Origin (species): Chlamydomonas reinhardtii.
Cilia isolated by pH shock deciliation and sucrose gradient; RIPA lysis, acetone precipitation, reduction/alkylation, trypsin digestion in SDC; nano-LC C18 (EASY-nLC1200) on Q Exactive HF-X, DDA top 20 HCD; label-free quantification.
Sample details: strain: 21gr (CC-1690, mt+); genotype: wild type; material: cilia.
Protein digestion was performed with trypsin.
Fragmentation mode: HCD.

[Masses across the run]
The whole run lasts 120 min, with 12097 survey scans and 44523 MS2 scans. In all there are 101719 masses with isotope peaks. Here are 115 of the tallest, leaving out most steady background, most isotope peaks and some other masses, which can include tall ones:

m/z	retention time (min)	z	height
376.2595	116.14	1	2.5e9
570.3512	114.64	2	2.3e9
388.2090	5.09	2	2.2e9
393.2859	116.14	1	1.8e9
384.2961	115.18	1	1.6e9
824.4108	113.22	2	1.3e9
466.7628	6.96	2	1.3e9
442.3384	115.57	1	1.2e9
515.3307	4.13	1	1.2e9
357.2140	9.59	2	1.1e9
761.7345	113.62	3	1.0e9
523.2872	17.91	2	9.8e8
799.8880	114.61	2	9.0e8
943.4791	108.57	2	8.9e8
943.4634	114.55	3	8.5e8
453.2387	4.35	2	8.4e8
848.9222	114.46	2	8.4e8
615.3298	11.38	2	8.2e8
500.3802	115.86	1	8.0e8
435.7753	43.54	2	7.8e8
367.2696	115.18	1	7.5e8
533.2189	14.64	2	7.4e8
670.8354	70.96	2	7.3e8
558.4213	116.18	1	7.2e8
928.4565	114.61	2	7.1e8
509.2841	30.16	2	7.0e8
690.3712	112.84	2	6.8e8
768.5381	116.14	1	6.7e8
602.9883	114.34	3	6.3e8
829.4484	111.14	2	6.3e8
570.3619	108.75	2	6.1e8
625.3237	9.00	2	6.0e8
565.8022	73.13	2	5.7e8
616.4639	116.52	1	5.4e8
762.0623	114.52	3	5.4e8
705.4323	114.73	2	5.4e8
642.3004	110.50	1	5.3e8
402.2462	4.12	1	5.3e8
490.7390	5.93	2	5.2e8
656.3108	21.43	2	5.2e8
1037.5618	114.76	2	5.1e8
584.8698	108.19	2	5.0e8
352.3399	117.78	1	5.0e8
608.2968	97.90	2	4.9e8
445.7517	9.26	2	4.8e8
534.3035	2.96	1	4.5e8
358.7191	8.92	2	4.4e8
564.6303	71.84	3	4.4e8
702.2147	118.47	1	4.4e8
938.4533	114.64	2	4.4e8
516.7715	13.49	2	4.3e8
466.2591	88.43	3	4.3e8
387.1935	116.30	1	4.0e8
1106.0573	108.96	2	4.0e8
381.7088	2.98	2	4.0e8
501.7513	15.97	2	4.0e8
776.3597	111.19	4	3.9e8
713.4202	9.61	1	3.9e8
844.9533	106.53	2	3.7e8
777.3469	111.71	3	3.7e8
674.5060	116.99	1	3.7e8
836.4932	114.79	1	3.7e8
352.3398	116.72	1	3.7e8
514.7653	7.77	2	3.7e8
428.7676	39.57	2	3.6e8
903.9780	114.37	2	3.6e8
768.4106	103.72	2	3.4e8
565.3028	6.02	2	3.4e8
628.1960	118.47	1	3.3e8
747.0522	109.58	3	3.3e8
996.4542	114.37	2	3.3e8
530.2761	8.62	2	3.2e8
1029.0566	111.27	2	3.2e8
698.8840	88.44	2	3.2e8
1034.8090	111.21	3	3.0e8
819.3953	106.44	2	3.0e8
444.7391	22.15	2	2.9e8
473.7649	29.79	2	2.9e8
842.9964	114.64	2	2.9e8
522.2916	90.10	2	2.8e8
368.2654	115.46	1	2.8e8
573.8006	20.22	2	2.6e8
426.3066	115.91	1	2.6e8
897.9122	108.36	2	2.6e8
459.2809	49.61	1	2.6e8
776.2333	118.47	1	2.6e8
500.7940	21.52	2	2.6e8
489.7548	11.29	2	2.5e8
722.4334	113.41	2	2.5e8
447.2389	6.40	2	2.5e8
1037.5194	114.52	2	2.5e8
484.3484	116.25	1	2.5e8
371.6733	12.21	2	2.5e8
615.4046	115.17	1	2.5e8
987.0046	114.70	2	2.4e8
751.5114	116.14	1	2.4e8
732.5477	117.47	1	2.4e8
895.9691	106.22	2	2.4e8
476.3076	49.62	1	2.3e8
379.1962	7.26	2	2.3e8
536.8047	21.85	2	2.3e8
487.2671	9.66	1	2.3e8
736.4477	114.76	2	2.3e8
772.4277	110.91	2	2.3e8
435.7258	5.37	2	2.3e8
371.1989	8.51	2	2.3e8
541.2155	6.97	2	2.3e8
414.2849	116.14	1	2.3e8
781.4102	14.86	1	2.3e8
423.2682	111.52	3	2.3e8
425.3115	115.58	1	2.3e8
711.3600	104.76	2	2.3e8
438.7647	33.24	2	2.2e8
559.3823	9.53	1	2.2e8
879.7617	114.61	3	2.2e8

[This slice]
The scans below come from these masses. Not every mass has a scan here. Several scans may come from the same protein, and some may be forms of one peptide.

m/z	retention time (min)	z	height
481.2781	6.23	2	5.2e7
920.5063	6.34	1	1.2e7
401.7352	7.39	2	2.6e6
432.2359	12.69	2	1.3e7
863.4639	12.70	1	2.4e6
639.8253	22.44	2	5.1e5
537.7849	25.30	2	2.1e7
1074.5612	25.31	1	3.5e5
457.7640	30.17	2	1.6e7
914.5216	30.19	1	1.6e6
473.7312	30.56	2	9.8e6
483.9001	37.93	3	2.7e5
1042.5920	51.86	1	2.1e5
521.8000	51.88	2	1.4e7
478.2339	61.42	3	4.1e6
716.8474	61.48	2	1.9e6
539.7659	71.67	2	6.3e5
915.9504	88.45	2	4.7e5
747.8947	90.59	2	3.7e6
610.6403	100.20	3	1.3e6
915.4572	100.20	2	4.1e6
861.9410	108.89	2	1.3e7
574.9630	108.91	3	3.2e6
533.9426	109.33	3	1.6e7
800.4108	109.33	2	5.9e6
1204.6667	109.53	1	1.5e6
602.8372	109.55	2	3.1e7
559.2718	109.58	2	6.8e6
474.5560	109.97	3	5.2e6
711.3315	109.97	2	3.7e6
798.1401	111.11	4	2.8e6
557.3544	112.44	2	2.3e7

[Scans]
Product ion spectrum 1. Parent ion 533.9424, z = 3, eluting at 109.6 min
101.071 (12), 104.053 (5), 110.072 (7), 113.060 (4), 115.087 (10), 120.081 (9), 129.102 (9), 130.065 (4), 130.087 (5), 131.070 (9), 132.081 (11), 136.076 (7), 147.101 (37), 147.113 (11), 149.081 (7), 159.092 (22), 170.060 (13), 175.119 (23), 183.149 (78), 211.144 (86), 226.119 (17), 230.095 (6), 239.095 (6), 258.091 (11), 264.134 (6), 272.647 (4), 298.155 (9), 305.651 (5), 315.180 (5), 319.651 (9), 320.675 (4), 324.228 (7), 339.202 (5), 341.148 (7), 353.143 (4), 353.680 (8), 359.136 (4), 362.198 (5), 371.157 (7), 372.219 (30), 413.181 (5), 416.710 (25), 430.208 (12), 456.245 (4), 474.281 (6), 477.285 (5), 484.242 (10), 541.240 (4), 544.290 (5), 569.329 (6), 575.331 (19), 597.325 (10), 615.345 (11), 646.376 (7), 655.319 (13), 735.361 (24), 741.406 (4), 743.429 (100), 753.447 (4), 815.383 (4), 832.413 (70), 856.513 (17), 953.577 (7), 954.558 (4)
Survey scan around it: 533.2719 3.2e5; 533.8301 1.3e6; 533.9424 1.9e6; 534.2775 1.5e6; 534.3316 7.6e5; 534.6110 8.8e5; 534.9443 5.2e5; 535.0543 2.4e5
What it could be:
#1 WKDPQLPC[Carbamidomethyl]TWLR 99%
Ion assignments: 175.12 y1 | 474.28 y3 | 575.33 y4 | 735.36 y5 | 832.41 y6 | 416.71 y6++ | 315.18 b2 | 430.21 b3 | 264.13 b4++ | 655.32 b5 | 815.38 y6-NH3 | 298.16 b2-NH3 | 413.18 b3-NH3 | 319.65 b5-NH3++ | 339.20 int. PQL | 341.15 int. DPQ | 359.14 int. PC[Carbamidomethyl]T | 101.07 imm. Q | 159.09 imm. W
Likely co-fragmented peptide: LPLPGSELLK, charge 2, m/z 533.83; its peaks: 147.11 y1 | 211.14 b2 | 324.23 b3 | 646.38 y6 | 743.43 y7 | 856.51 y8

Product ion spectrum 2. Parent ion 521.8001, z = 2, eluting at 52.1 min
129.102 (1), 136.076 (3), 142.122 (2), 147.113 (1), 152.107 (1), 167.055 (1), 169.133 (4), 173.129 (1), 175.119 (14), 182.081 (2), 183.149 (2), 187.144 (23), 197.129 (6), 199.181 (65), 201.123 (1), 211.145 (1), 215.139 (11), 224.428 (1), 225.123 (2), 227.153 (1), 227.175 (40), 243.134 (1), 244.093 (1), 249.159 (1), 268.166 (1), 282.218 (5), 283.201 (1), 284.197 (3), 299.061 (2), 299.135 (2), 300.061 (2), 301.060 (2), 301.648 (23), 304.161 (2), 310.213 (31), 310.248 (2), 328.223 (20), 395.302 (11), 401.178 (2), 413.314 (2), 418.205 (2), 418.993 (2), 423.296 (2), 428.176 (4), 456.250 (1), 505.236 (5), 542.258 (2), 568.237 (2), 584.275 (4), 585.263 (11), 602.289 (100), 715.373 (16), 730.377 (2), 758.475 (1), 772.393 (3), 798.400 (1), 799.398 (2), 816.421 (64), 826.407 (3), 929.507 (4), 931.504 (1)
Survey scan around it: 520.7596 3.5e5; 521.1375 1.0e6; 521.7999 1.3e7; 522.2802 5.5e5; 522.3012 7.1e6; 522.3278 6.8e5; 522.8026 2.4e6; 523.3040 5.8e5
What it could be:
#1 LLTLPSNER 99%
Ion assignments: 175.12 y1 | 304.16 y2 | 418.21 y3 | 505.24 y4 | 602.29 y5 | 301.65 y5++ | 715.37 y6 | 816.42 y7 | 929.51 y8 | 227.18 b2 | 328.22 b3 | 401.18 y3-NH3 | 584.28 y5-H2O | 585.26 y5-NH3 | 799.40 y7-NH3 | 456.25 y8-H2O++ | 310.21 b3-H2O | 423.30 b4-H2O | 199.18 a2 | 183.15 int. LP-CO | 187.14 int. LT-CO | 197.13 int. LT-H2O | 211.15 int. LP | 215.14 int. LT | 244.09 int. NE | 299.14 int. PSN | 428.18 int. PSNE

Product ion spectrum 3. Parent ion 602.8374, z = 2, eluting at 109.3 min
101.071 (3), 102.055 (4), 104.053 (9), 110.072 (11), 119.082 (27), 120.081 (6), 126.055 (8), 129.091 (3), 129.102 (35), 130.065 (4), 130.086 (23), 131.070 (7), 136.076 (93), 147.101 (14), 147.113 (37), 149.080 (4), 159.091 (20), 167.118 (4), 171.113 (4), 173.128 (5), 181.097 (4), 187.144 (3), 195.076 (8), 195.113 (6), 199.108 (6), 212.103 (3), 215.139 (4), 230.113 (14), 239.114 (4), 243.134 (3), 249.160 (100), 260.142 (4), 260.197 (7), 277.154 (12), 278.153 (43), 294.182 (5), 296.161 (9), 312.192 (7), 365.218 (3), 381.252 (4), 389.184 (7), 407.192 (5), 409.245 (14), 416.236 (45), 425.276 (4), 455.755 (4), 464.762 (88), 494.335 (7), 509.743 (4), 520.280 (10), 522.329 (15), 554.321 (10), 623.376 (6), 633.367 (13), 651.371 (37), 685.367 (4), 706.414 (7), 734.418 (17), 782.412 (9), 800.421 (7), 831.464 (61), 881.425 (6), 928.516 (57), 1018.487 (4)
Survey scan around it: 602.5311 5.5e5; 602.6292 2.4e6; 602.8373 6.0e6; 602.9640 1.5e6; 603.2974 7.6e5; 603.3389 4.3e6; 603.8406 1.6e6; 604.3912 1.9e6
What it could be:
#1 YIPPTLLEMK 99%
Ion assignments: 147.11 y1 | 278.15 y2 | 407.19 y3 | 520.28 y4 | 633.37 y5 | 734.42 y6 | 831.46 y7 | 416.24 y7++ | 928.52 y8 | 464.76 y8++ | 277.15 b2 | 129.10 y1-H2O | 130.09 y1-NH3 | 260.14 y2-H2O | 389.18 y3-H2O | 455.76 y8-H2O++ | 249.16 a2 | 167.12 int. PP-CO | 171.11 int. PT-CO | 181.10 int. PT-H2O | 187.14 int. TL-CO | 195.11 int. PP | 199.11 int. PT | 215.14 int. TL | 243.13 int. LE | 294.18 int. PTL-H2O | 296.16 int. PPT | 312.19 int. PTL | 409.25 int. IPPT | 425.28 int. PTLL | 522.33 int. PPTLL | 554.32 int. PTLLE | 651.37 int. PPTLLE | 102.06 imm. E | 104.05 imm. M | 136.08 imm. Y

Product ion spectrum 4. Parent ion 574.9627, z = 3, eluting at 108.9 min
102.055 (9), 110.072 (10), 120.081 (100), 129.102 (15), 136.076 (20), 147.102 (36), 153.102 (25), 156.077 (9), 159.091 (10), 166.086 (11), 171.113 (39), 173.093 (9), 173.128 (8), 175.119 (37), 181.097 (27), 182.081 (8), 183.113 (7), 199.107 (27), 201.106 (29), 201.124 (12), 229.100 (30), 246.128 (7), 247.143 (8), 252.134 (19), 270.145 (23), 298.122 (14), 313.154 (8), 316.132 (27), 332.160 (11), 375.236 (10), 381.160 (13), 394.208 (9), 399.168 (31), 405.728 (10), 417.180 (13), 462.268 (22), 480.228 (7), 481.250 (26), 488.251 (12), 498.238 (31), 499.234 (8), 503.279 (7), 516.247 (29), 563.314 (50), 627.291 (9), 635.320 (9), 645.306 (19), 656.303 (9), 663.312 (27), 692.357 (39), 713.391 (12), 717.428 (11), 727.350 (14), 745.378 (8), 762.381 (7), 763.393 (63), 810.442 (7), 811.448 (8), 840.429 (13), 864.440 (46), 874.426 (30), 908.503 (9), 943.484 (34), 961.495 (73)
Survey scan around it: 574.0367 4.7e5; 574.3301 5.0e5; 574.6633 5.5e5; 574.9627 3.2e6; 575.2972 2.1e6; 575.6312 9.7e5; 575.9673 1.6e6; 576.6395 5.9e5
What it could be:
#1 PMSTVFVPTAETSSLR 99%
Ion assignments: 175.12 y1 | 375.24 y3 | 462.27 y4 | 563.31 y5 | 692.36 y6 | 763.39 y7 | 864.44 y8 | 961.50 y9 | 481.25 y9++ | 229.10 b2 | 316.13 b3 | 417.18 b4 | 516.25 b5 | 663.31 b6 | 762.38 b7 | 745.38 y7-H2O | 943.48 y9-H2O | 298.12 b3-H2O | 399.17 b4-H2O | 498.24 b5-H2O | 645.31 b6-H2O | 201.11 a2 | 488.25 a5 | 635.32 a6 | 171.11 int. PT-CO | 173.09 int. TA | 173.13 int. TV-CO | 181.10 int. PT-H2O | 183.11 int. TV-H2O | 199.11 int. PT | 201.12 int. TV | 247.14 int. VF | 252.13 int. PTA-H2O | 270.15 int. PTA | 102.06 imm. E | 120.08 imm. F

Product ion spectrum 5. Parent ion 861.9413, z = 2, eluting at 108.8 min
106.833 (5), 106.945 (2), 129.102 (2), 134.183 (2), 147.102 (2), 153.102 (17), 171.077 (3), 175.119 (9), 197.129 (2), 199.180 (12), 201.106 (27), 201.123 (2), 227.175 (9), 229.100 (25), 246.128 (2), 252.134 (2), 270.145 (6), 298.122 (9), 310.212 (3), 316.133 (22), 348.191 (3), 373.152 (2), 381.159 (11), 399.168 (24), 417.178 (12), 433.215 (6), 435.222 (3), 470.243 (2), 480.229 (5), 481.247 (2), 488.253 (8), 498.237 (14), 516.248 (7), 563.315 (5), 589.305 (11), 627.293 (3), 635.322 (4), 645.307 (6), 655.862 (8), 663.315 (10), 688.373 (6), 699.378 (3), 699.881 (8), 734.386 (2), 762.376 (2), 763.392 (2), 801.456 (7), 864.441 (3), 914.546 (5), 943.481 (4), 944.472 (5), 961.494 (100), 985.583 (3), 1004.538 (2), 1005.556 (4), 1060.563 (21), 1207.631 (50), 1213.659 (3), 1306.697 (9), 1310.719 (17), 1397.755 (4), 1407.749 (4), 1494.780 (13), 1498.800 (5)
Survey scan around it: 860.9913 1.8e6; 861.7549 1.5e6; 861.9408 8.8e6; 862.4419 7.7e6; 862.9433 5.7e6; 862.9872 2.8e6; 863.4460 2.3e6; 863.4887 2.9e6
The same neutral mass as scan 4, in a different charge state and at about the same time. The peaks in common include scan 4's b5, b6, y1, y5, y7, y8, y9 and y9++.
What it could be:
#1 PMSTVFVPTAETSSLR 99%
Ion assignments: 175.12 y1 | 563.32 y5 | 763.39 y7 | 864.44 y8 | 961.49 y9 | 481.25 y9++ | 1060.56 y10 | 1207.63 y11 | 1306.70 y12 | 1407.75 y13 | 1494.78 y14 | 229.10 b2 | 316.13 b3 | 417.18 b4 | 516.25 b5 | 663.32 b6 | 943.48 y9-H2O | 944.47 y9-NH3 | 298.12 b3-H2O | 399.17 b4-H2O | 498.24 b5-H2O | 645.31 b6-H2O | 201.11 a2 | 488.25 a5 | 635.32 a6 | 197.13 int. VP | 201.12 int. TV | 252.13 int. PTA-H2O | 270.15 int. PTA | 348.19 int. TVF | 435.22 int. STVF

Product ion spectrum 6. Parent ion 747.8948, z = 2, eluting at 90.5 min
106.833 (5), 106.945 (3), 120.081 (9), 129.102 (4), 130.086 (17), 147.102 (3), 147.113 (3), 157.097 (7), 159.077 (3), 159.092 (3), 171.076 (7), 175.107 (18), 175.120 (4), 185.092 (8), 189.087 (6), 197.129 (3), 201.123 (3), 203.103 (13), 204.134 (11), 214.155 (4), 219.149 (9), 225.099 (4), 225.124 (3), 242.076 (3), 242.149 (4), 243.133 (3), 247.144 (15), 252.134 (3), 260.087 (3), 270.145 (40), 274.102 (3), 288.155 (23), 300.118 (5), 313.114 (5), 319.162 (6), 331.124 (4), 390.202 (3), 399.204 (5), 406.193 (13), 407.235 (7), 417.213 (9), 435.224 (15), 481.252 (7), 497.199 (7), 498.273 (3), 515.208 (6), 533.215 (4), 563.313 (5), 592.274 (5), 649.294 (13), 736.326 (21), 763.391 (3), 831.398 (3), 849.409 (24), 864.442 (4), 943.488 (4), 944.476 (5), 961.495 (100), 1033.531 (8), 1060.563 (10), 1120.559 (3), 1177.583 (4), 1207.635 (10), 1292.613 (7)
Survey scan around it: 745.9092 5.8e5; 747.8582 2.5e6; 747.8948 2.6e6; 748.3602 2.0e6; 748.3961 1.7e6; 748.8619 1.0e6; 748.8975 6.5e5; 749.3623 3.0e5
Compared with scan 4, the neutral mass is about 228.09 Da lighter. Shared peaks include scan 4's y1, y5, y7, y8, y9 and y9++. Moved by the same mass: that scan's b4 to 189.09 (b2 here), b5 to 288.16 (b3 here), b6 to 435.22 (b4 here).
What it could be:
#1 STVFVPTAETSSLR 99%
Ion assignments: 175.12 y1 | 563.31 y5 | 763.39 y7 | 864.44 y8 | 961.50 y9 | 481.25 y9++ | 1060.56 y10 | 1207.64 y11 | 189.09 b2 | 288.16 b3 | 435.22 b4 | 1120.56 b11 | 943.49 y9-H2O | 944.48 y9-NH3 | 171.08 b2-H2O | 270.15 b3-H2O | 417.21 b4-H2O | 197.13 int. VP | 201.12 int. TV | 219.15 int. VF-CO | 247.14 int. VF | 120.08 imm. F

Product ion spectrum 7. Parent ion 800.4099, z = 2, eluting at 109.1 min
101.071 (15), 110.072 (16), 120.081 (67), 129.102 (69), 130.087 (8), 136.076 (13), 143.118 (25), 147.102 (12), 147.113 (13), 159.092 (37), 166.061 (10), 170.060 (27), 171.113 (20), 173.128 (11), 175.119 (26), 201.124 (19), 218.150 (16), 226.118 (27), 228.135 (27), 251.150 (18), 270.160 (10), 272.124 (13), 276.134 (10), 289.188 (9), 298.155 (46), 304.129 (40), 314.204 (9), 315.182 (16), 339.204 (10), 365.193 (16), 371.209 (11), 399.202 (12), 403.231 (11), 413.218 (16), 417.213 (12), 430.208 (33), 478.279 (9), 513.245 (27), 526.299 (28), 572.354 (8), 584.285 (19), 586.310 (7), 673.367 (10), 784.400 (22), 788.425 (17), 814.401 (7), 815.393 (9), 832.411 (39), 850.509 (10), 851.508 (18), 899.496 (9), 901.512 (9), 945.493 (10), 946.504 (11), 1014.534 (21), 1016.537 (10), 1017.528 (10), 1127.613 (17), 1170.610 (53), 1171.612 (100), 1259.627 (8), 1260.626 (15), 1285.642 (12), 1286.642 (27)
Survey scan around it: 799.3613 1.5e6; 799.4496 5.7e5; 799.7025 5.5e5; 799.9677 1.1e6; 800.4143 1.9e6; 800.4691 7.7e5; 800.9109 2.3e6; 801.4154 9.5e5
The same neutral mass as scan 1, at another charge and at about the same time. The peaks in common include scan 1's b2, b3, y1 and y6.
What it could be:
#1 WKDPQLPC[Carbamidomethyl]TWLR 99%
Ion assignments: 175.12 y1 | 832.41 y6 | 945.49 y7 | 1170.61 y9 | 1285.64 y10 | 315.18 b2 | 430.21 b3 | 513.25 b8++ | 814.40 y6-H2O | 815.39 y6-NH3 | 298.16 b2-NH3 | 339.20 int. PQL | 101.07 imm. Q | 159.09 imm. W | 946.50 y7 13C

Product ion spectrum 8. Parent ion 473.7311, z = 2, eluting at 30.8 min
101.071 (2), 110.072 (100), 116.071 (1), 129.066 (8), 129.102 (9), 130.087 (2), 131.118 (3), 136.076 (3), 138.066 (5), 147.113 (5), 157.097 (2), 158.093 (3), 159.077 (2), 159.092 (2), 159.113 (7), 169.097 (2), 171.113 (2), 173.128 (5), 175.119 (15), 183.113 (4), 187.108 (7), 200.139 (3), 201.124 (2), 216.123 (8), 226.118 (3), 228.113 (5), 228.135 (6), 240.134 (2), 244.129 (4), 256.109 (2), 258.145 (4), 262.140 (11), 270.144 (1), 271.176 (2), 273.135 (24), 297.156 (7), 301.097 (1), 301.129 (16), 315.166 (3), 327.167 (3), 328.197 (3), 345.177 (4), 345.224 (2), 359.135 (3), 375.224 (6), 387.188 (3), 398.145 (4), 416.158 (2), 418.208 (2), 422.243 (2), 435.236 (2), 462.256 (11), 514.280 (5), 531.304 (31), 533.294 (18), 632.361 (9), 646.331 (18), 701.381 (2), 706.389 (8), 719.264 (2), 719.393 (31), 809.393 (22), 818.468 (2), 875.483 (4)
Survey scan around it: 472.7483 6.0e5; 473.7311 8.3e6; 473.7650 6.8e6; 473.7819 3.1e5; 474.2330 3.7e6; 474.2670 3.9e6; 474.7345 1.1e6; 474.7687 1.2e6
What it could be:
#1 HYDWGLR 99%
Ion assignments: 175.12 y1 | 345.22 y3 | 531.30 y4 | 646.33 y5 | 809.39 y6 | 301.13 b2 | 416.16 b3 | 158.09 y1-NH3 | 271.18 y2-NH3 | 328.20 y3-NH3 | 514.28 y4-NH3 | 398.15 b3-H2O | 273.14 a2 | 171.11 int. GL | 359.14 int. DWG | 110.07 imm. H | 136.08 imm. Y | 159.09 imm. W
Likely co-fragmented peptide: AGVSVASLDK, charge 2, m/z 473.76; its peaks: 129.07 b2 | 147.11 y1 | 228.14 b3 | 262.14 y2 | 315.17 b4 | 375.22 y3 | 462.26 y4 | 533.29 y5 | 632.36 y6 | 719.39 y7 | 818.47 y8 | 875.48 y9

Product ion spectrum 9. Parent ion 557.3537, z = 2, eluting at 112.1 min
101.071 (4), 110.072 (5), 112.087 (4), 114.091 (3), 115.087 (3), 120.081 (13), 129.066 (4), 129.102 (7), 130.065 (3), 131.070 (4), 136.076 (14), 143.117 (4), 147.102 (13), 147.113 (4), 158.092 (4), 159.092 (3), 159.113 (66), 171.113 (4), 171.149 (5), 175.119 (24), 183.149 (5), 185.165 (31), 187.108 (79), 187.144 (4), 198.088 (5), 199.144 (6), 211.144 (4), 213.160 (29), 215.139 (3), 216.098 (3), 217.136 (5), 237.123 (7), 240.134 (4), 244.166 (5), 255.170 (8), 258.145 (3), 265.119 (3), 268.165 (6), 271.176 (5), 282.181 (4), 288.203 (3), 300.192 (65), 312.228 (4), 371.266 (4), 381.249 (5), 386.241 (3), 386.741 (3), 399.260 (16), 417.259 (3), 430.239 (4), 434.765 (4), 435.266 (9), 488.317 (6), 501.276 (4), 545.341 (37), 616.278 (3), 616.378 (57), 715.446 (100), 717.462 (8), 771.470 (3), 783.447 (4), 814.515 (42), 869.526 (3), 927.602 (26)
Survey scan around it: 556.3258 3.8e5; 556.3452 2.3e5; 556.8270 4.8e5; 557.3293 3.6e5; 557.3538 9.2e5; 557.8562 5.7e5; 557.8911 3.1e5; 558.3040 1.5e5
What it could be:
#1 SVLVVAGSLLR 99%
Ion assignments: 175.12 y1 | 288.20 y2 | 488.32 y4 | 545.34 y5 | 616.38 y6 | 715.45 y7 | 814.52 y8 | 927.60 y9 | 187.11 b2 | 300.19 b3 | 399.26 b4 | 158.09 y1-NH3 | 271.18 y2-NH3 | 282.18 b3-H2O | 381.25 b4-H2O | 159.11 a2 | 371.27 a4 | 101.07 int. AG-CO | 129.07 int. AG | 143.12 int. VA-CO | 171.11 int. VA | 171.15 int. VV-CO | 185.17 int. VL-CO | 198.09 int. AGS-H2O | 199.14 int. VV | 213.16 int. VL | 216.10 int. AGS | 240.13 int. GSL-H2O | 258.15 int. GSL | 312.23 int. VLV | 112.09 imm. R-NH3

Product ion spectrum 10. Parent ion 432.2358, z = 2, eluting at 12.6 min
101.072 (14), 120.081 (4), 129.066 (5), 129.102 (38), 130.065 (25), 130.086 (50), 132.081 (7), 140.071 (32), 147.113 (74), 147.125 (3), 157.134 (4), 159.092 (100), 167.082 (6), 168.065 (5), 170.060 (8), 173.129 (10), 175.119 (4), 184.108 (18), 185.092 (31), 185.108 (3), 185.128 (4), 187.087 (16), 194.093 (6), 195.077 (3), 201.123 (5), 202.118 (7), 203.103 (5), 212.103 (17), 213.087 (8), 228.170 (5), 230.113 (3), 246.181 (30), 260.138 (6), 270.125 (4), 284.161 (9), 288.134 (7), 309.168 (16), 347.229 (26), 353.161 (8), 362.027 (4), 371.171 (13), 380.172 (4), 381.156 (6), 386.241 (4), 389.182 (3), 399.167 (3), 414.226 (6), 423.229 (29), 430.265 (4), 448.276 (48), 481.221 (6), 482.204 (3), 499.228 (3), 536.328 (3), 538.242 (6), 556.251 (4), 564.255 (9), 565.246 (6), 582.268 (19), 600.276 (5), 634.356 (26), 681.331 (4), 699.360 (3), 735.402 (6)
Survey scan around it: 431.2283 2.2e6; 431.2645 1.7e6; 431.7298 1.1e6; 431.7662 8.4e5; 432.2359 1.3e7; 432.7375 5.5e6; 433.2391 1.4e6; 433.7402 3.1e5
What it could be:
#1 QTWTTVK 99%
Ion assignments: 147.11 y1 | 246.18 y2 | 347.23 y3 | 448.28 y4 | 634.36 y5 | 735.40 y6 | 230.11 b2 | 129.10 y1-H2O | 130.09 y1-NH3 | 228.17 y2-H2O | 430.27 y4-H2O | 309.17 y5-NH3++ | 212.10 b2-H2O | 213.09 b2-NH3 | 399.17 b3-NH3 | 499.23 b4-H2O | 600.28 b5-H2O | 101.07 a1 | 202.12 a2 | 423.23 parent-H2O++ | 173.13 int. TV-CO | 185.09 int. TT-H2O | 201.12 int. TV | 203.10 int. TT | 260.14 int. TW-CO | 270.13 int. TW-H2O | 288.13 int. TW | 371.17 int. TWT-H2O | 389.18 int. TWT | 159.09 imm. W

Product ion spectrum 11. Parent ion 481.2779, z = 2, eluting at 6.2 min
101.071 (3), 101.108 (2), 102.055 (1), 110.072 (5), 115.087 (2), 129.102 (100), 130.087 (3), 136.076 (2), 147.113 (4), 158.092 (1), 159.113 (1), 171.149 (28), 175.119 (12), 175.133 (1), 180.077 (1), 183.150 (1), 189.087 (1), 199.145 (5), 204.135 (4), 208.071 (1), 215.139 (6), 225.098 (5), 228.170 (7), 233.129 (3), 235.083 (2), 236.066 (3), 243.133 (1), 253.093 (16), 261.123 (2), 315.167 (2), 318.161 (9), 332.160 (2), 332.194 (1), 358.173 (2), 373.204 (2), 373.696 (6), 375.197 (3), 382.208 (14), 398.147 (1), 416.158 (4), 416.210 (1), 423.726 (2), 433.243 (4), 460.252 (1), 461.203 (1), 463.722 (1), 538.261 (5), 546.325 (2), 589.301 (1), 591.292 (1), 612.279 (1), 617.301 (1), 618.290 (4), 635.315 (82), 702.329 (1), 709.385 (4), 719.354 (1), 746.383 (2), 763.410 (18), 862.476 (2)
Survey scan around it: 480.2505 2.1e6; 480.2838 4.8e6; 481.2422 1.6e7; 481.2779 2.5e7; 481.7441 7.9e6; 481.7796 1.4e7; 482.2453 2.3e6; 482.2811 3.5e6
What it could be:
#1 VVKPYAER 99%
Ion assignments: 175.12 y1 | 375.20 y3 | 538.26 y4 | 635.32 y5 | 318.16 y5++ | 763.41 y6 | 382.21 y6++ | 862.48 y7 | 199.15 b2 | 158.09 y1-NH3 | 358.17 y3-NH3 | 261.12 y4-NH3++ | 617.30 y5-H2O | 618.29 y5-NH3 | 746.38 y6-NH3 | 373.20 y6-H2O++ | 373.70 y6-NH3++ | 204.14 b4-NH3++ | 171.15 a2 | 228.17 int. VK | 332.16 int. PYA | 460.25 int. KPYA | 461.20 int. PYAE | 101.11 imm. K | 102.06 imm. E | 136.08 imm. Y
Likely co-fragmented peptide: DHYLTQGK, charge 2, m/z 481.24; its peaks: 147.11 y1 | 253.09 b2 | 332.19 y3 | 416.16 b3 | 433.24 y4 | 546.33 y5 | 709.39 y6

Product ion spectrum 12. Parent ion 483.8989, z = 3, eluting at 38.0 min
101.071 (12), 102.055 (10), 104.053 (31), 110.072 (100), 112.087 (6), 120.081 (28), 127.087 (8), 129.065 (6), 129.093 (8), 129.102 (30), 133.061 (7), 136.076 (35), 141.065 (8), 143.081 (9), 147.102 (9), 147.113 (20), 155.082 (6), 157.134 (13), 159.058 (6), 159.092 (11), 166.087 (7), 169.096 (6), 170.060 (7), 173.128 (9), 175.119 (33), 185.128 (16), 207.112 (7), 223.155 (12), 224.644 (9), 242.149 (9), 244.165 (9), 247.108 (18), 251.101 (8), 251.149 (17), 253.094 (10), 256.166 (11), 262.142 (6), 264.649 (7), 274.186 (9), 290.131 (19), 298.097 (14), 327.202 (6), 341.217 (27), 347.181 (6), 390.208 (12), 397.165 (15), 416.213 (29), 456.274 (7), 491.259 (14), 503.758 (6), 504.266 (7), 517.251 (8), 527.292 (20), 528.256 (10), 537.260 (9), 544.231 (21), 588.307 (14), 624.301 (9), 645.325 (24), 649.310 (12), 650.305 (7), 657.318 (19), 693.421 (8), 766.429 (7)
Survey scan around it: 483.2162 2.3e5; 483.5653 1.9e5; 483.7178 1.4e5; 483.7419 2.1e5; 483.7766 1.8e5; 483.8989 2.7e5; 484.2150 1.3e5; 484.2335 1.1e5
What it could be:
#1 HC[Carbamidomethyl]VFLM[Oxidation]GPTGTGR at M+1 99%
Ion assignments: 175.12 y1 | 390.21 y4 | 491.26 y5 | 588.31 y6 | 645.33 y7 | 298.10 b2 | 397.17 b3 | 544.23 b4 | 657.32 b5 | 104.05 imm. M | 110.07 imm. H | 112.09 imm. R-NH3 | 120.08 imm. F

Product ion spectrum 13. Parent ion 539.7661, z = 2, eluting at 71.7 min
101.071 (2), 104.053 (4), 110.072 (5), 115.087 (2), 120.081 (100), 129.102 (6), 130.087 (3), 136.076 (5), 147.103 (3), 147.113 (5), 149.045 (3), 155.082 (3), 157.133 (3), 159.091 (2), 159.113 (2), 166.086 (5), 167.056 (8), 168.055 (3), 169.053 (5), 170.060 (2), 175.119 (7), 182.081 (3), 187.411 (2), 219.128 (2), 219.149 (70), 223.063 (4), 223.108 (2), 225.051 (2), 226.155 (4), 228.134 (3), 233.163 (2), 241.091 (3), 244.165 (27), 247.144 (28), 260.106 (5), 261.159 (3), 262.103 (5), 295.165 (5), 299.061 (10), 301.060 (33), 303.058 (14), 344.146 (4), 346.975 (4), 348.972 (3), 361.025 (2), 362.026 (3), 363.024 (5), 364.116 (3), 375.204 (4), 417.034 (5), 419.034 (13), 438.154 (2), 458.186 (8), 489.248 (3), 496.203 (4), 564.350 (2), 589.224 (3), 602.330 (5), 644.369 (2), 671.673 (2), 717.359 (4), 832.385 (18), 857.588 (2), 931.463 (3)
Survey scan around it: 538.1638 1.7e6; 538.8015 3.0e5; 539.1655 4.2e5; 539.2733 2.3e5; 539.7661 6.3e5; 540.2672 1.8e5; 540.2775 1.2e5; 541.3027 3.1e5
What it could be:
#1 FVDDLNMPK 99%
Ion assignments: 147.11 y1 | 244.17 y2 | 375.20 y3 | 489.25 y4 | 602.33 y5 | 717.36 y6 | 832.39 y7 | 931.46 y8 | 247.14 b2 | 129.10 y1-H2O | 130.09 y1-NH3 | 226.16 y2-H2O | 219.15 a2 | 228.13 int. LN | 344.15 int. DDL | 458.19 int. DDLN | 104.05 imm. M | 120.08 imm. F

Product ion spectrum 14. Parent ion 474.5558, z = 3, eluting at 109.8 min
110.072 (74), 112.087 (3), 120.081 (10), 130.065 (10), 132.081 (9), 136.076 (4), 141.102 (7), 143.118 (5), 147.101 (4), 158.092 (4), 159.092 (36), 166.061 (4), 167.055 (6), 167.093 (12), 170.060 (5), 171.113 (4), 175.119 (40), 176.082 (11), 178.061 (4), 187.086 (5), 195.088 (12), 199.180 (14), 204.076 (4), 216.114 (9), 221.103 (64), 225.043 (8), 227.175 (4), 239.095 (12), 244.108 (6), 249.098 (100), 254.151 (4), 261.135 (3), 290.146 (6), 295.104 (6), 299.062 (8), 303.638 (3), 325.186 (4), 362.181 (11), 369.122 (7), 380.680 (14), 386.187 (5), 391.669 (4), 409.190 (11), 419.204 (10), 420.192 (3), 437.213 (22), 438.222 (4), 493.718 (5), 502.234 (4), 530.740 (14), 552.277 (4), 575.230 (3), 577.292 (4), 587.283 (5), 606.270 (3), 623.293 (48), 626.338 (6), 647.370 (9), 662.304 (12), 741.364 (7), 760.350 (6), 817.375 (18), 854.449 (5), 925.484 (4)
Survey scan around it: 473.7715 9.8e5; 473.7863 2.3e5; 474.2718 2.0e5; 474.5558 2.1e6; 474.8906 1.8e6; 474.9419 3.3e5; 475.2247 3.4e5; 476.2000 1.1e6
What it could be:
#1 [Gln->pyro-Glu]-QHLGWGHWFDR 99%
Ion assignments: 175.12 y1 | 290.15 y2 | 437.21 y3 | 623.29 y4 | 760.35 y5 | 380.68 y5++ | 817.38 y6 | 409.19 y6++ | 502.23 y7++ | 530.74 y8++ | 587.28 y9++ | 249.10 b2 | 362.18 b3 | 419.20 b4 | 662.30 b6 | 158.09 y1-NH3 | 420.19 y3-NH3 | 606.27 y4-NH3 | 303.64 y4-NH3++ | 493.72 y7-NH3++ | 391.67 b7-NH3++ | 221.10 a2 | 143.12 int. LG-CO | 167.09 int. GH-CO | 171.11 int. LG | 195.09 int. GH | 216.11 int. GW-CO | 244.11 int. GW | 110.07 imm. H | 112.09 imm. R-NH3 | 120.08 imm. F | 159.09 imm. W

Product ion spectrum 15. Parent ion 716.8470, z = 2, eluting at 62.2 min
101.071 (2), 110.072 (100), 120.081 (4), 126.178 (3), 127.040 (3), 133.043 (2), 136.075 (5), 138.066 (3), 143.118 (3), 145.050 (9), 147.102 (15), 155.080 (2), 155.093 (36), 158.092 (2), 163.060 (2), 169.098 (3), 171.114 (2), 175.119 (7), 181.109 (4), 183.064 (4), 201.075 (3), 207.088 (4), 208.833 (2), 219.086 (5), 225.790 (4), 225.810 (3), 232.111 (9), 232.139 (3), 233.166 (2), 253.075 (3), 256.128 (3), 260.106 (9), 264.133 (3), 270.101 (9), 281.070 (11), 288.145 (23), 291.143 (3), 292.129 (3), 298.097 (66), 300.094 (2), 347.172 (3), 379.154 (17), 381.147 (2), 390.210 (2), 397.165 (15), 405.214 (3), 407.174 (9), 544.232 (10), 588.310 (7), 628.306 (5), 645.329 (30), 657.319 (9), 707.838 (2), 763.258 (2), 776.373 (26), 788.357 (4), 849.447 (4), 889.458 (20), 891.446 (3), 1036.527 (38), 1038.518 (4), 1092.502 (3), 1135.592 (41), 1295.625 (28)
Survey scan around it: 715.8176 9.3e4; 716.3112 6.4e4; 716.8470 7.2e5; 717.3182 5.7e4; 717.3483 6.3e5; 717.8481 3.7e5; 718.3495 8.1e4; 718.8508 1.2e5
What it could be:
#1 HC[Carbamidomethyl]VFLMGPTGTGR 99%
Ion assignments: 175.12 y1 | 232.14 y2 | 390.21 y4 | 588.31 y6 | 645.33 y7 | 776.37 y8 | 889.46 y9 | 1036.53 y10 | 1135.59 y11 | 1295.63 y12 | 298.10 b2 | 397.17 b3 | 544.23 b4 | 657.32 b5 | 788.36 b6 | 158.09 y1-NH3 | 628.31 y7-NH3 | 379.15 b3-H2O | 270.10 a2 | 707.84 parent-H2O++ | 155.08 int. GP | 232.11 int. C[Carbamidomethyl]V-CO | 256.13 int. GPT | 260.11 int. C[Carbamidomethyl]V | 407.17 int. C[Carbamidomethyl]VF | 110.07 imm. H | 120.08 imm. F | 133.04 imm. C(cam)

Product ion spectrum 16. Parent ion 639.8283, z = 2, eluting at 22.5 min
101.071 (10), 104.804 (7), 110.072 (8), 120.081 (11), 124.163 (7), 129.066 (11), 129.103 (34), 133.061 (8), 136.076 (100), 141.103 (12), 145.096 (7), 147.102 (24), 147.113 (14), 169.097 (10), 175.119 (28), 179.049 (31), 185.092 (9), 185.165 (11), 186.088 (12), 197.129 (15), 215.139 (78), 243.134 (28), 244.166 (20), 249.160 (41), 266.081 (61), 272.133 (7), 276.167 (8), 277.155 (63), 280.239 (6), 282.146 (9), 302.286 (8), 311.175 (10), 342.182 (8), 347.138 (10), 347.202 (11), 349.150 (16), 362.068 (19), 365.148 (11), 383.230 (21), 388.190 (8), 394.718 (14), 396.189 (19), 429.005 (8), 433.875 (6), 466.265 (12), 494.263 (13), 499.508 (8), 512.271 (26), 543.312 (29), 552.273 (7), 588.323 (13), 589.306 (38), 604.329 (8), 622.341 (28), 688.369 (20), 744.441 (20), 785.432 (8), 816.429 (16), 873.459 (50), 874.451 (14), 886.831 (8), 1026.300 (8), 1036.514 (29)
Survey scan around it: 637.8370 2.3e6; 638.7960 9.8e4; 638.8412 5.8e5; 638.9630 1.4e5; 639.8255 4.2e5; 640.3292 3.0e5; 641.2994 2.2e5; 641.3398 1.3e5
What it could be:
#1 ELYGQVNQATR 99%
Ion assignments: 175.12 y1 | 276.17 y2 | 347.20 y3 | 589.31 y5 | 688.37 y6 | 816.43 y7 | 873.46 y8 | 1036.51 y9 | 243.13 b2 | 388.19 b3-H2O | 215.14 a2 | 349.15 int. YGQ | 101.07 imm. Q | 136.08 imm. Y

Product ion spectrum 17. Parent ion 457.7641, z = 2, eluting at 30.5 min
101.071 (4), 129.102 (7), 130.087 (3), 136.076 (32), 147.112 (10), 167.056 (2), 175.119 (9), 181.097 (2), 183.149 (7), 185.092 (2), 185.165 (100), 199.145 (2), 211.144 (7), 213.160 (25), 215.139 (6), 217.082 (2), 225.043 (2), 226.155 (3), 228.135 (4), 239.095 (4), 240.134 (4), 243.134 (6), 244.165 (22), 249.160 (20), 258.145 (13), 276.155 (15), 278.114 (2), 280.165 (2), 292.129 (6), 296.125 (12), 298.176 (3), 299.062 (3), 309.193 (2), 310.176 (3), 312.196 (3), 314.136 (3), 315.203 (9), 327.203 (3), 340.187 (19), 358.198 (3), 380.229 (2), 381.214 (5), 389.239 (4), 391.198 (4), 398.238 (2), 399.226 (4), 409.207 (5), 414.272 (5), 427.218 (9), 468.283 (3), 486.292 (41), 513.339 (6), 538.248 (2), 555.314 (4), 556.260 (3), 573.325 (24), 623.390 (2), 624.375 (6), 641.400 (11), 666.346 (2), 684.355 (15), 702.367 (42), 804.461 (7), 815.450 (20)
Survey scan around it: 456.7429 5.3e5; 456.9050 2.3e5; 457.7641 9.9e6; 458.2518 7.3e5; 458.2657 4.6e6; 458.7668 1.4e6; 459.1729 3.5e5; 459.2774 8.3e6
What it could be:
#1 VLESPLEK 99%
Ion assignments: 147.11 y1 | 276.16 y2 | 389.24 y3 | 486.29 y4 | 573.33 y5 | 702.37 y6 | 815.45 y7 | 213.16 b2 | 129.10 y1-H2O | 130.09 y1-NH3 | 258.15 y2-H2O | 468.28 y4-H2O | 555.31 y5-H2O | 684.36 y6-H2O | 399.23 y7-H2O++ | 185.17 a2 | 183.15 int. PL-CO | 185.09 int. SP | 211.14 int. PL | 215.14 int. LE-CO | 217.08 int. ES | 243.13 int. LE | 280.17 int. SPL-H2O | 296.13 int. ESP-H2O | 298.18 int. SPL | 314.14 int. ESP | 340.19 int. PLE | 427.22 int. LESP

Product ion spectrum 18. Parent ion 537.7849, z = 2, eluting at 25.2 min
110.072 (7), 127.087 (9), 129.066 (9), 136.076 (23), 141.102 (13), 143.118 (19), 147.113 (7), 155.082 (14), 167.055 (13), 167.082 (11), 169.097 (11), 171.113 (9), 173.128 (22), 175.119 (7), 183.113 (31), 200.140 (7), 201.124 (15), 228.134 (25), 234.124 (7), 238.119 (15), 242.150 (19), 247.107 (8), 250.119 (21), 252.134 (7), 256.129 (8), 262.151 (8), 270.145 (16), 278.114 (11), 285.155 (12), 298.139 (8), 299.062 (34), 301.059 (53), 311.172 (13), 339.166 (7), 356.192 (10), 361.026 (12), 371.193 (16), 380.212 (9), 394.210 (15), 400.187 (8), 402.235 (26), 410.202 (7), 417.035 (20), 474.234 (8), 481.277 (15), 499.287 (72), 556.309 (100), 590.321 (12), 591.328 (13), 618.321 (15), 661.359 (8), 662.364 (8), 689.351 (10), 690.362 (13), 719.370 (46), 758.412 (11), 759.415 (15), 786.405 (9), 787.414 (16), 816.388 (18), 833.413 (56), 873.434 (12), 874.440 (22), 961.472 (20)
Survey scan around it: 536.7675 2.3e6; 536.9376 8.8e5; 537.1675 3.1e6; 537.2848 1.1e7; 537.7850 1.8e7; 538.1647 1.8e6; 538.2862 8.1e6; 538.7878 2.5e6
What it could be:
#1 AGINYGPPGTK 99%
Ion assignments: 147.11 y1 | 402.24 y4 | 499.29 y5 | 556.31 y6 | 719.37 y7 | 833.41 y8 | 129.07 b2 | 242.15 b3 | 356.19 b4 | 481.28 y5-H2O | 270.15 y6-NH3++ | 816.39 y8-NH3 | 339.17 b4-NH3 | 238.12 int. PGT-H2O | 252.13 int. GPP | 256.13 int. PGT | 285.16 int. GIN | 136.08 imm. Y

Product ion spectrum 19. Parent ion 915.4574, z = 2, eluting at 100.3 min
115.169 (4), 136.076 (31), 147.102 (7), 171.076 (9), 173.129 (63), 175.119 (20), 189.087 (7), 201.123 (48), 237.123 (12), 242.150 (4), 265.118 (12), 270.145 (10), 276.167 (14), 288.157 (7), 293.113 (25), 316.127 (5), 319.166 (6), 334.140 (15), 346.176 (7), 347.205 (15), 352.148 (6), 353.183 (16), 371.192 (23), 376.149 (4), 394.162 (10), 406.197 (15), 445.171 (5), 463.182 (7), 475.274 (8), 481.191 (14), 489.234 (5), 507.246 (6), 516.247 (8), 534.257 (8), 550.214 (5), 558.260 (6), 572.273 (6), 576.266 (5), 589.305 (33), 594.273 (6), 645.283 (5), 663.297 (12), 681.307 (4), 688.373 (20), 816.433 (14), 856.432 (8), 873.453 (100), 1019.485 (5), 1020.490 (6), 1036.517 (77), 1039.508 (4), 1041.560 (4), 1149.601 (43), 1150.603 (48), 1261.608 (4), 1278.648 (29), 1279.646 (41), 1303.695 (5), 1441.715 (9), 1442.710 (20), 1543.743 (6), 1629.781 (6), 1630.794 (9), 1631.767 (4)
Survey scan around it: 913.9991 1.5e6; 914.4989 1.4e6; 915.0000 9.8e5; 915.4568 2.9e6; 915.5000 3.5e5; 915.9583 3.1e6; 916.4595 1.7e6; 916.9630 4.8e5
Relative to scan 16, this peptide measures about 551.26 Da heavier. The peaks in common include scan 16's y1, y2, y3, y5, y6, y7, y8 and y9.
What it could be:
#1 SISTYELYGQVNQATR 99%
Ion assignments: 175.12 y1 | 276.17 y2 | 347.21 y3 | 589.31 y5 | 688.37 y6 | 816.43 y7 | 873.45 y8 | 1036.52 y9 | 1149.60 y10 | 1278.65 y11 | 1441.72 y12 | 1629.78 y14 | 201.12 b2 | 288.16 b3 | 681.31 b6 | 572.27 y5-NH3 | 856.43 y8-NH3 | 1019.49 y9-NH3 | 1261.61 y11-NH3 | 270.15 b3-H2O | 371.19 b4-H2O | 534.26 b5-H2O | 663.30 b6-H2O | 173.13 a2 | 171.08 int. ST-H2O | 189.09 int. ST | 237.12 int. TY-CO | 265.12 int. TY | 293.11 int. YE | 334.14 int. STY-H2O | 352.15 int. STY | 376.15 int. TYE-H2O | 394.16 int. TYE | 406.20 int. YEL | 481.19 int. STYE | 507.25 int. TYEL | 136.08 imm. Y | 1150.60 y10 13C | 1279.65 y11 13C | 1630.79 y14 13C

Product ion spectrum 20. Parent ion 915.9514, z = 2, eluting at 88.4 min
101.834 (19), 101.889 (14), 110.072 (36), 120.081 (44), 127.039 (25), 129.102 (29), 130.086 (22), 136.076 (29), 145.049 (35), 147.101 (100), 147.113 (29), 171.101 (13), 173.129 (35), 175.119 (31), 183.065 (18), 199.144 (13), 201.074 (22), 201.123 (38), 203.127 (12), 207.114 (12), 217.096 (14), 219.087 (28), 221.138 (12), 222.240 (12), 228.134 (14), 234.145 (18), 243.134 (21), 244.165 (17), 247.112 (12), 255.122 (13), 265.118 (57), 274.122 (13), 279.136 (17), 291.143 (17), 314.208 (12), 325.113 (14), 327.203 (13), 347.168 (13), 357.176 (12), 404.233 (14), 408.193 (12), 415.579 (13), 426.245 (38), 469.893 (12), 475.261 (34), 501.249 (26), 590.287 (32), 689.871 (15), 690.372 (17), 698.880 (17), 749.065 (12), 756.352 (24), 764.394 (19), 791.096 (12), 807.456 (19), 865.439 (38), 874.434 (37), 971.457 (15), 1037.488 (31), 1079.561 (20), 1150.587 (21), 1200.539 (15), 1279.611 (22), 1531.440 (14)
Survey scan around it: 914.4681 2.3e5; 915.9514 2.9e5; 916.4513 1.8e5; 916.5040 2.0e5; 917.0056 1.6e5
Against scan 19, this peptide measures about 0.99 Da heavier. Recurring here: that scan's b2 and y1. Moved by the same mass: that scan's y5 to 590.29, y8 to 874.43, y9 to 1037.49, y10 to 1150.59, y11 to 1279.61.
What it could be:
#1 SISTYELYGQVN[Deamidated]QATR 98%
Ion assignments: 175.12 y1 | 475.26 y4 | 590.29 y5 | 874.43 y8 | 1037.49 y9 | 1150.59 y10 | 1279.61 y11 | 201.12 b2 | 173.13 a2 | 136.08 imm. Y

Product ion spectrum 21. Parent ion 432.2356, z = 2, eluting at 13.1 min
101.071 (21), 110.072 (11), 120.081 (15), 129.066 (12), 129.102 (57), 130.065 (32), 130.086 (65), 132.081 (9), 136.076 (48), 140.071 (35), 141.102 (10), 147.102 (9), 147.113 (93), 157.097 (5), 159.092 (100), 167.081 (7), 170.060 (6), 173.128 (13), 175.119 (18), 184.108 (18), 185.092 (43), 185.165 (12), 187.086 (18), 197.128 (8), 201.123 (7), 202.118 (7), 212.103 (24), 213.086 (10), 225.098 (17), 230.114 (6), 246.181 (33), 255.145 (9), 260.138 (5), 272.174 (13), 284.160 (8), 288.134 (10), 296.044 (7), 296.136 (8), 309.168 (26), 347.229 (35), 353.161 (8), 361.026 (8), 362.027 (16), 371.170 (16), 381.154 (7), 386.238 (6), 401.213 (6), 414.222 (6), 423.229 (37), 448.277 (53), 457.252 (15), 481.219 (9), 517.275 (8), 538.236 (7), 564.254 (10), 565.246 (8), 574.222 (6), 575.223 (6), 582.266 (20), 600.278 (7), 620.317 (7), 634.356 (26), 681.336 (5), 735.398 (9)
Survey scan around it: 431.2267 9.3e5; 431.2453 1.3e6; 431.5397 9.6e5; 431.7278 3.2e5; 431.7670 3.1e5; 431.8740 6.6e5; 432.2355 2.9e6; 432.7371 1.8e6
Same precursor as scan 10. Recurring here: that scan's b2, y1, y2, y3, y4, y5 and y6.
What it could be:
#1 QTWTTVK 99%
Ion assignments: 147.11 y1 | 246.18 y2 | 347.23 y3 | 448.28 y4 | 634.36 y5 | 735.40 y6 | 230.11 b2 | 129.10 y1-H2O | 130.09 y1-NH3 | 309.17 y5-NH3++ | 212.10 b2-H2O | 213.09 b2-NH3 | 600.28 b5-H2O | 101.07 a1 | 202.12 a2 | 423.23 parent-H2O++ | 173.13 int. TV-CO | 201.12 int. TV | 260.14 int. TW-CO | 288.13 int. TW | 159.09 imm. W

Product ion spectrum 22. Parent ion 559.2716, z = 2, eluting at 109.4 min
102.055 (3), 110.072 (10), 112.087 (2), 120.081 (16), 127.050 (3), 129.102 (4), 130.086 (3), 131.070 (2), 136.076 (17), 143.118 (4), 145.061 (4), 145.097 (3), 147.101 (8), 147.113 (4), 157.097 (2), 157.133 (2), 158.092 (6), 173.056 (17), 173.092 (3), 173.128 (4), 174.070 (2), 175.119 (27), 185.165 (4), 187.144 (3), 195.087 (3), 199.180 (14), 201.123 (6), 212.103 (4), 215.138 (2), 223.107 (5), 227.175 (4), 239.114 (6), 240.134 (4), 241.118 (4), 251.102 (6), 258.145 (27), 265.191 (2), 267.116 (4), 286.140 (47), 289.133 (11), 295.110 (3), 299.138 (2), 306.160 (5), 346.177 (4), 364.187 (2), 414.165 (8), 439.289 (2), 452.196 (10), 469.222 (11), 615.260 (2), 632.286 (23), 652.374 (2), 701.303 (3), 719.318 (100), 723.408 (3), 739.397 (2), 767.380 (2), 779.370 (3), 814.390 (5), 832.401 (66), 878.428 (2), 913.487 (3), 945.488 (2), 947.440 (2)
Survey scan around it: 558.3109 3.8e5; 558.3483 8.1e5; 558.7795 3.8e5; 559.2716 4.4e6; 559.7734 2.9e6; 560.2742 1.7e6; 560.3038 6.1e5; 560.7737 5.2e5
What it could be:
#1 DGLLSYYMR 99%
Ion assignments: 175.12 y1 | 306.16 y2 | 469.22 y3 | 632.29 y4 | 719.32 y5 | 832.40 y6 | 945.49 y7 | 173.06 b2 | 286.14 b3 | 158.09 y1-NH3 | 289.13 y2-NH3 | 452.20 y3-NH3 | 615.26 y4-NH3 | 701.30 y5-H2O | 814.39 y6-H2O | 145.06 a2 | 258.15 a3 | 173.13 int. LS-CO | 199.18 int. LL-CO | 201.12 int. LS | 223.11 int. SY-CO | 227.18 int. LL | 251.10 int. SY | 267.12 int. YM-CO | 295.11 int. YM | 346.18 int. LSY-H2O | 364.19 int. LSY | 414.17 int. SYY | 112.09 imm. R-NH3 | 136.08 imm. Y

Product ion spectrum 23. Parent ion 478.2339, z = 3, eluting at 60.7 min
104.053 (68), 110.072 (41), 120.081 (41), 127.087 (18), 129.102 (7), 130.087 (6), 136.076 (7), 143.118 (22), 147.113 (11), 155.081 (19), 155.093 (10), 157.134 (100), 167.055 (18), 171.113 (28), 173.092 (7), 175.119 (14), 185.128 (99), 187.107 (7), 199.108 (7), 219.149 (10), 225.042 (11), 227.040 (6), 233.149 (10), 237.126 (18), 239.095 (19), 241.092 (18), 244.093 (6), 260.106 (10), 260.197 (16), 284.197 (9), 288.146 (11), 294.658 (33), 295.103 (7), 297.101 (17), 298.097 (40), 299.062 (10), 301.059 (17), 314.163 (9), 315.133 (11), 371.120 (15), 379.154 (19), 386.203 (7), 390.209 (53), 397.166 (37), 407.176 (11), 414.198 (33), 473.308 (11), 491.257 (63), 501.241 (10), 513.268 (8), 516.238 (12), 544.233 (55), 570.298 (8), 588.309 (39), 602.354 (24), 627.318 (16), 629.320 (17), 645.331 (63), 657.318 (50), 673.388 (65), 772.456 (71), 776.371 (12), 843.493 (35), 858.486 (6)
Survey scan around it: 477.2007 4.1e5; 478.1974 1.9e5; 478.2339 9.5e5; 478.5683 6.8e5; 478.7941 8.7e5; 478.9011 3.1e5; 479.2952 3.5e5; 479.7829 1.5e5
The same neutral mass as scan 15, at another charge. Shared peaks include that scan's b3, b4, b5, y1, y4, y6, y7 and y8.
What it could be:
#1 HC[Carbamidomethyl]VFLMGPTGTGR 99%
Ion assignments: 175.12 y1 | 390.21 y4 | 491.26 y5 | 588.31 y6 | 294.66 y6++ | 645.33 y7 | 776.37 y8 | 298.10 b2 | 397.17 b3 | 544.23 b4 | 657.32 b5 | 237.13 y5-H2O++ | 570.30 y6-H2O | 627.32 y7-H2O | 314.16 y7-H2O++ | 379.15 b3-H2O | 516.24 a4 | 629.32 a5 | 127.09 int. GP-CO | 155.08 int. GP | 171.11 int. PT-CO | 199.11 int. PT | 260.11 int. C[Carbamidomethyl]V | 407.18 int. C[Carbamidomethyl]VF | 414.20 int. PTGTG | 104.05 imm. M | 110.07 imm. H | 120.08 imm. F
Likely co-fragmented peptide: LAVAENVLK, charge 2, m/z 478.79; its peaks: 147.11 y1 | 185.13 b2 | 260.20 y2 | 284.20 b3 | 473.31 y4 | 602.35 y5 | 673.39 y6 | 772.46 y7 | 843.49 y8

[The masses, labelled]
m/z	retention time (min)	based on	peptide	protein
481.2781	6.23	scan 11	VVKPYAER	ODA11
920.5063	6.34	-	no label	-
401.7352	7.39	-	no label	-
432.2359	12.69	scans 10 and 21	QTWTTVK	ODA11
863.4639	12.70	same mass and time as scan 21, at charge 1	QTWTTVK	ODA11
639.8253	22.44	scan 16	ELYGQVNQATR	ODA11
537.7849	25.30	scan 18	AGINYGPPGTK	ODA11
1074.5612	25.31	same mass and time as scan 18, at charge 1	AGINYGPPGTK	ODA11
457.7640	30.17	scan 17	VLESPLEK	ODA11
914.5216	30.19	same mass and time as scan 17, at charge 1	VLESPLEK	ODA11
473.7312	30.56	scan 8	HYDWGLR	ODA11 (or a close relative)
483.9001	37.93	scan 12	HC[Carbamidomethyl]VFLM[Oxidation]GPTGTGR at M+1	ODA11
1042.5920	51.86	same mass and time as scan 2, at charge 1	LLTLPSNER	ODA11
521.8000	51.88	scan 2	LLTLPSNER	ODA11
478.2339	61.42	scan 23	HC[Carbamidomethyl]VFLMGPTGTGR	ODA11
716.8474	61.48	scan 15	HC[Carbamidomethyl]VFLMGPTGTGR	ODA11
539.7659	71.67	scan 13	FVDDLNMPK	ODA11
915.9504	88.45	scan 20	SISTYELYGQVN[Deamidated]QATR	ODA11
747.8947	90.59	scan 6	STVFVPTAETSSLR	ODA11
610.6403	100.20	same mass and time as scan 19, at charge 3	SISTYELYGQVNQATR	ODA11
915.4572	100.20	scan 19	SISTYELYGQVNQATR	ODA11
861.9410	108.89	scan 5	PMSTVFVPTAETSSLR	ODA11
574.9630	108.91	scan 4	PMSTVFVPTAETSSLR	ODA11
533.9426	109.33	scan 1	WKDPQLPC[Carbamidomethyl]TWLR	ODA11
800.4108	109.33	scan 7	WKDPQLPC[Carbamidomethyl]TWLR	ODA11
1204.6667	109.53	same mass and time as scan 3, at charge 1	YIPPTLLEMK	ODA11
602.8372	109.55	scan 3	YIPPTLLEMK	ODA11
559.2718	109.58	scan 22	DGLLSYYMR	ODA11
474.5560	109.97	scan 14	[Gln->pyro-Glu]-QHLGWGHWFDR	ODA11
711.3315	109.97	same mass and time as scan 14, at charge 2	[Gln->pyro-Glu]-QHLGWGHWFDR	ODA11
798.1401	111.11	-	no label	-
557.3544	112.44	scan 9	SVLVVAGSLLR	ODA11

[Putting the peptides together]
- Scans 1, 2, 3, 4, 5, 6, 7, 8, 9, 10, 11, 12, 13, 14, 15, 16, 17, 18, 19, 20, 21, 22 and 23: 17 peptides of Dynein alpha chain, flagellar outer arm (ODA11, Q39610). These scans cover residues 1907-1913, 1917-1927, 2013-2025, 2065-2080, 2084-2092, 2128-2136, 2185-2192, 2195-2206, 2212-2221, 2295-2301, 2337-2352, 2409-2416, 2419-2429, 2434-2442 and 2457-2467 of its 4499 residues. 1 of the peptides could also come from a close relative.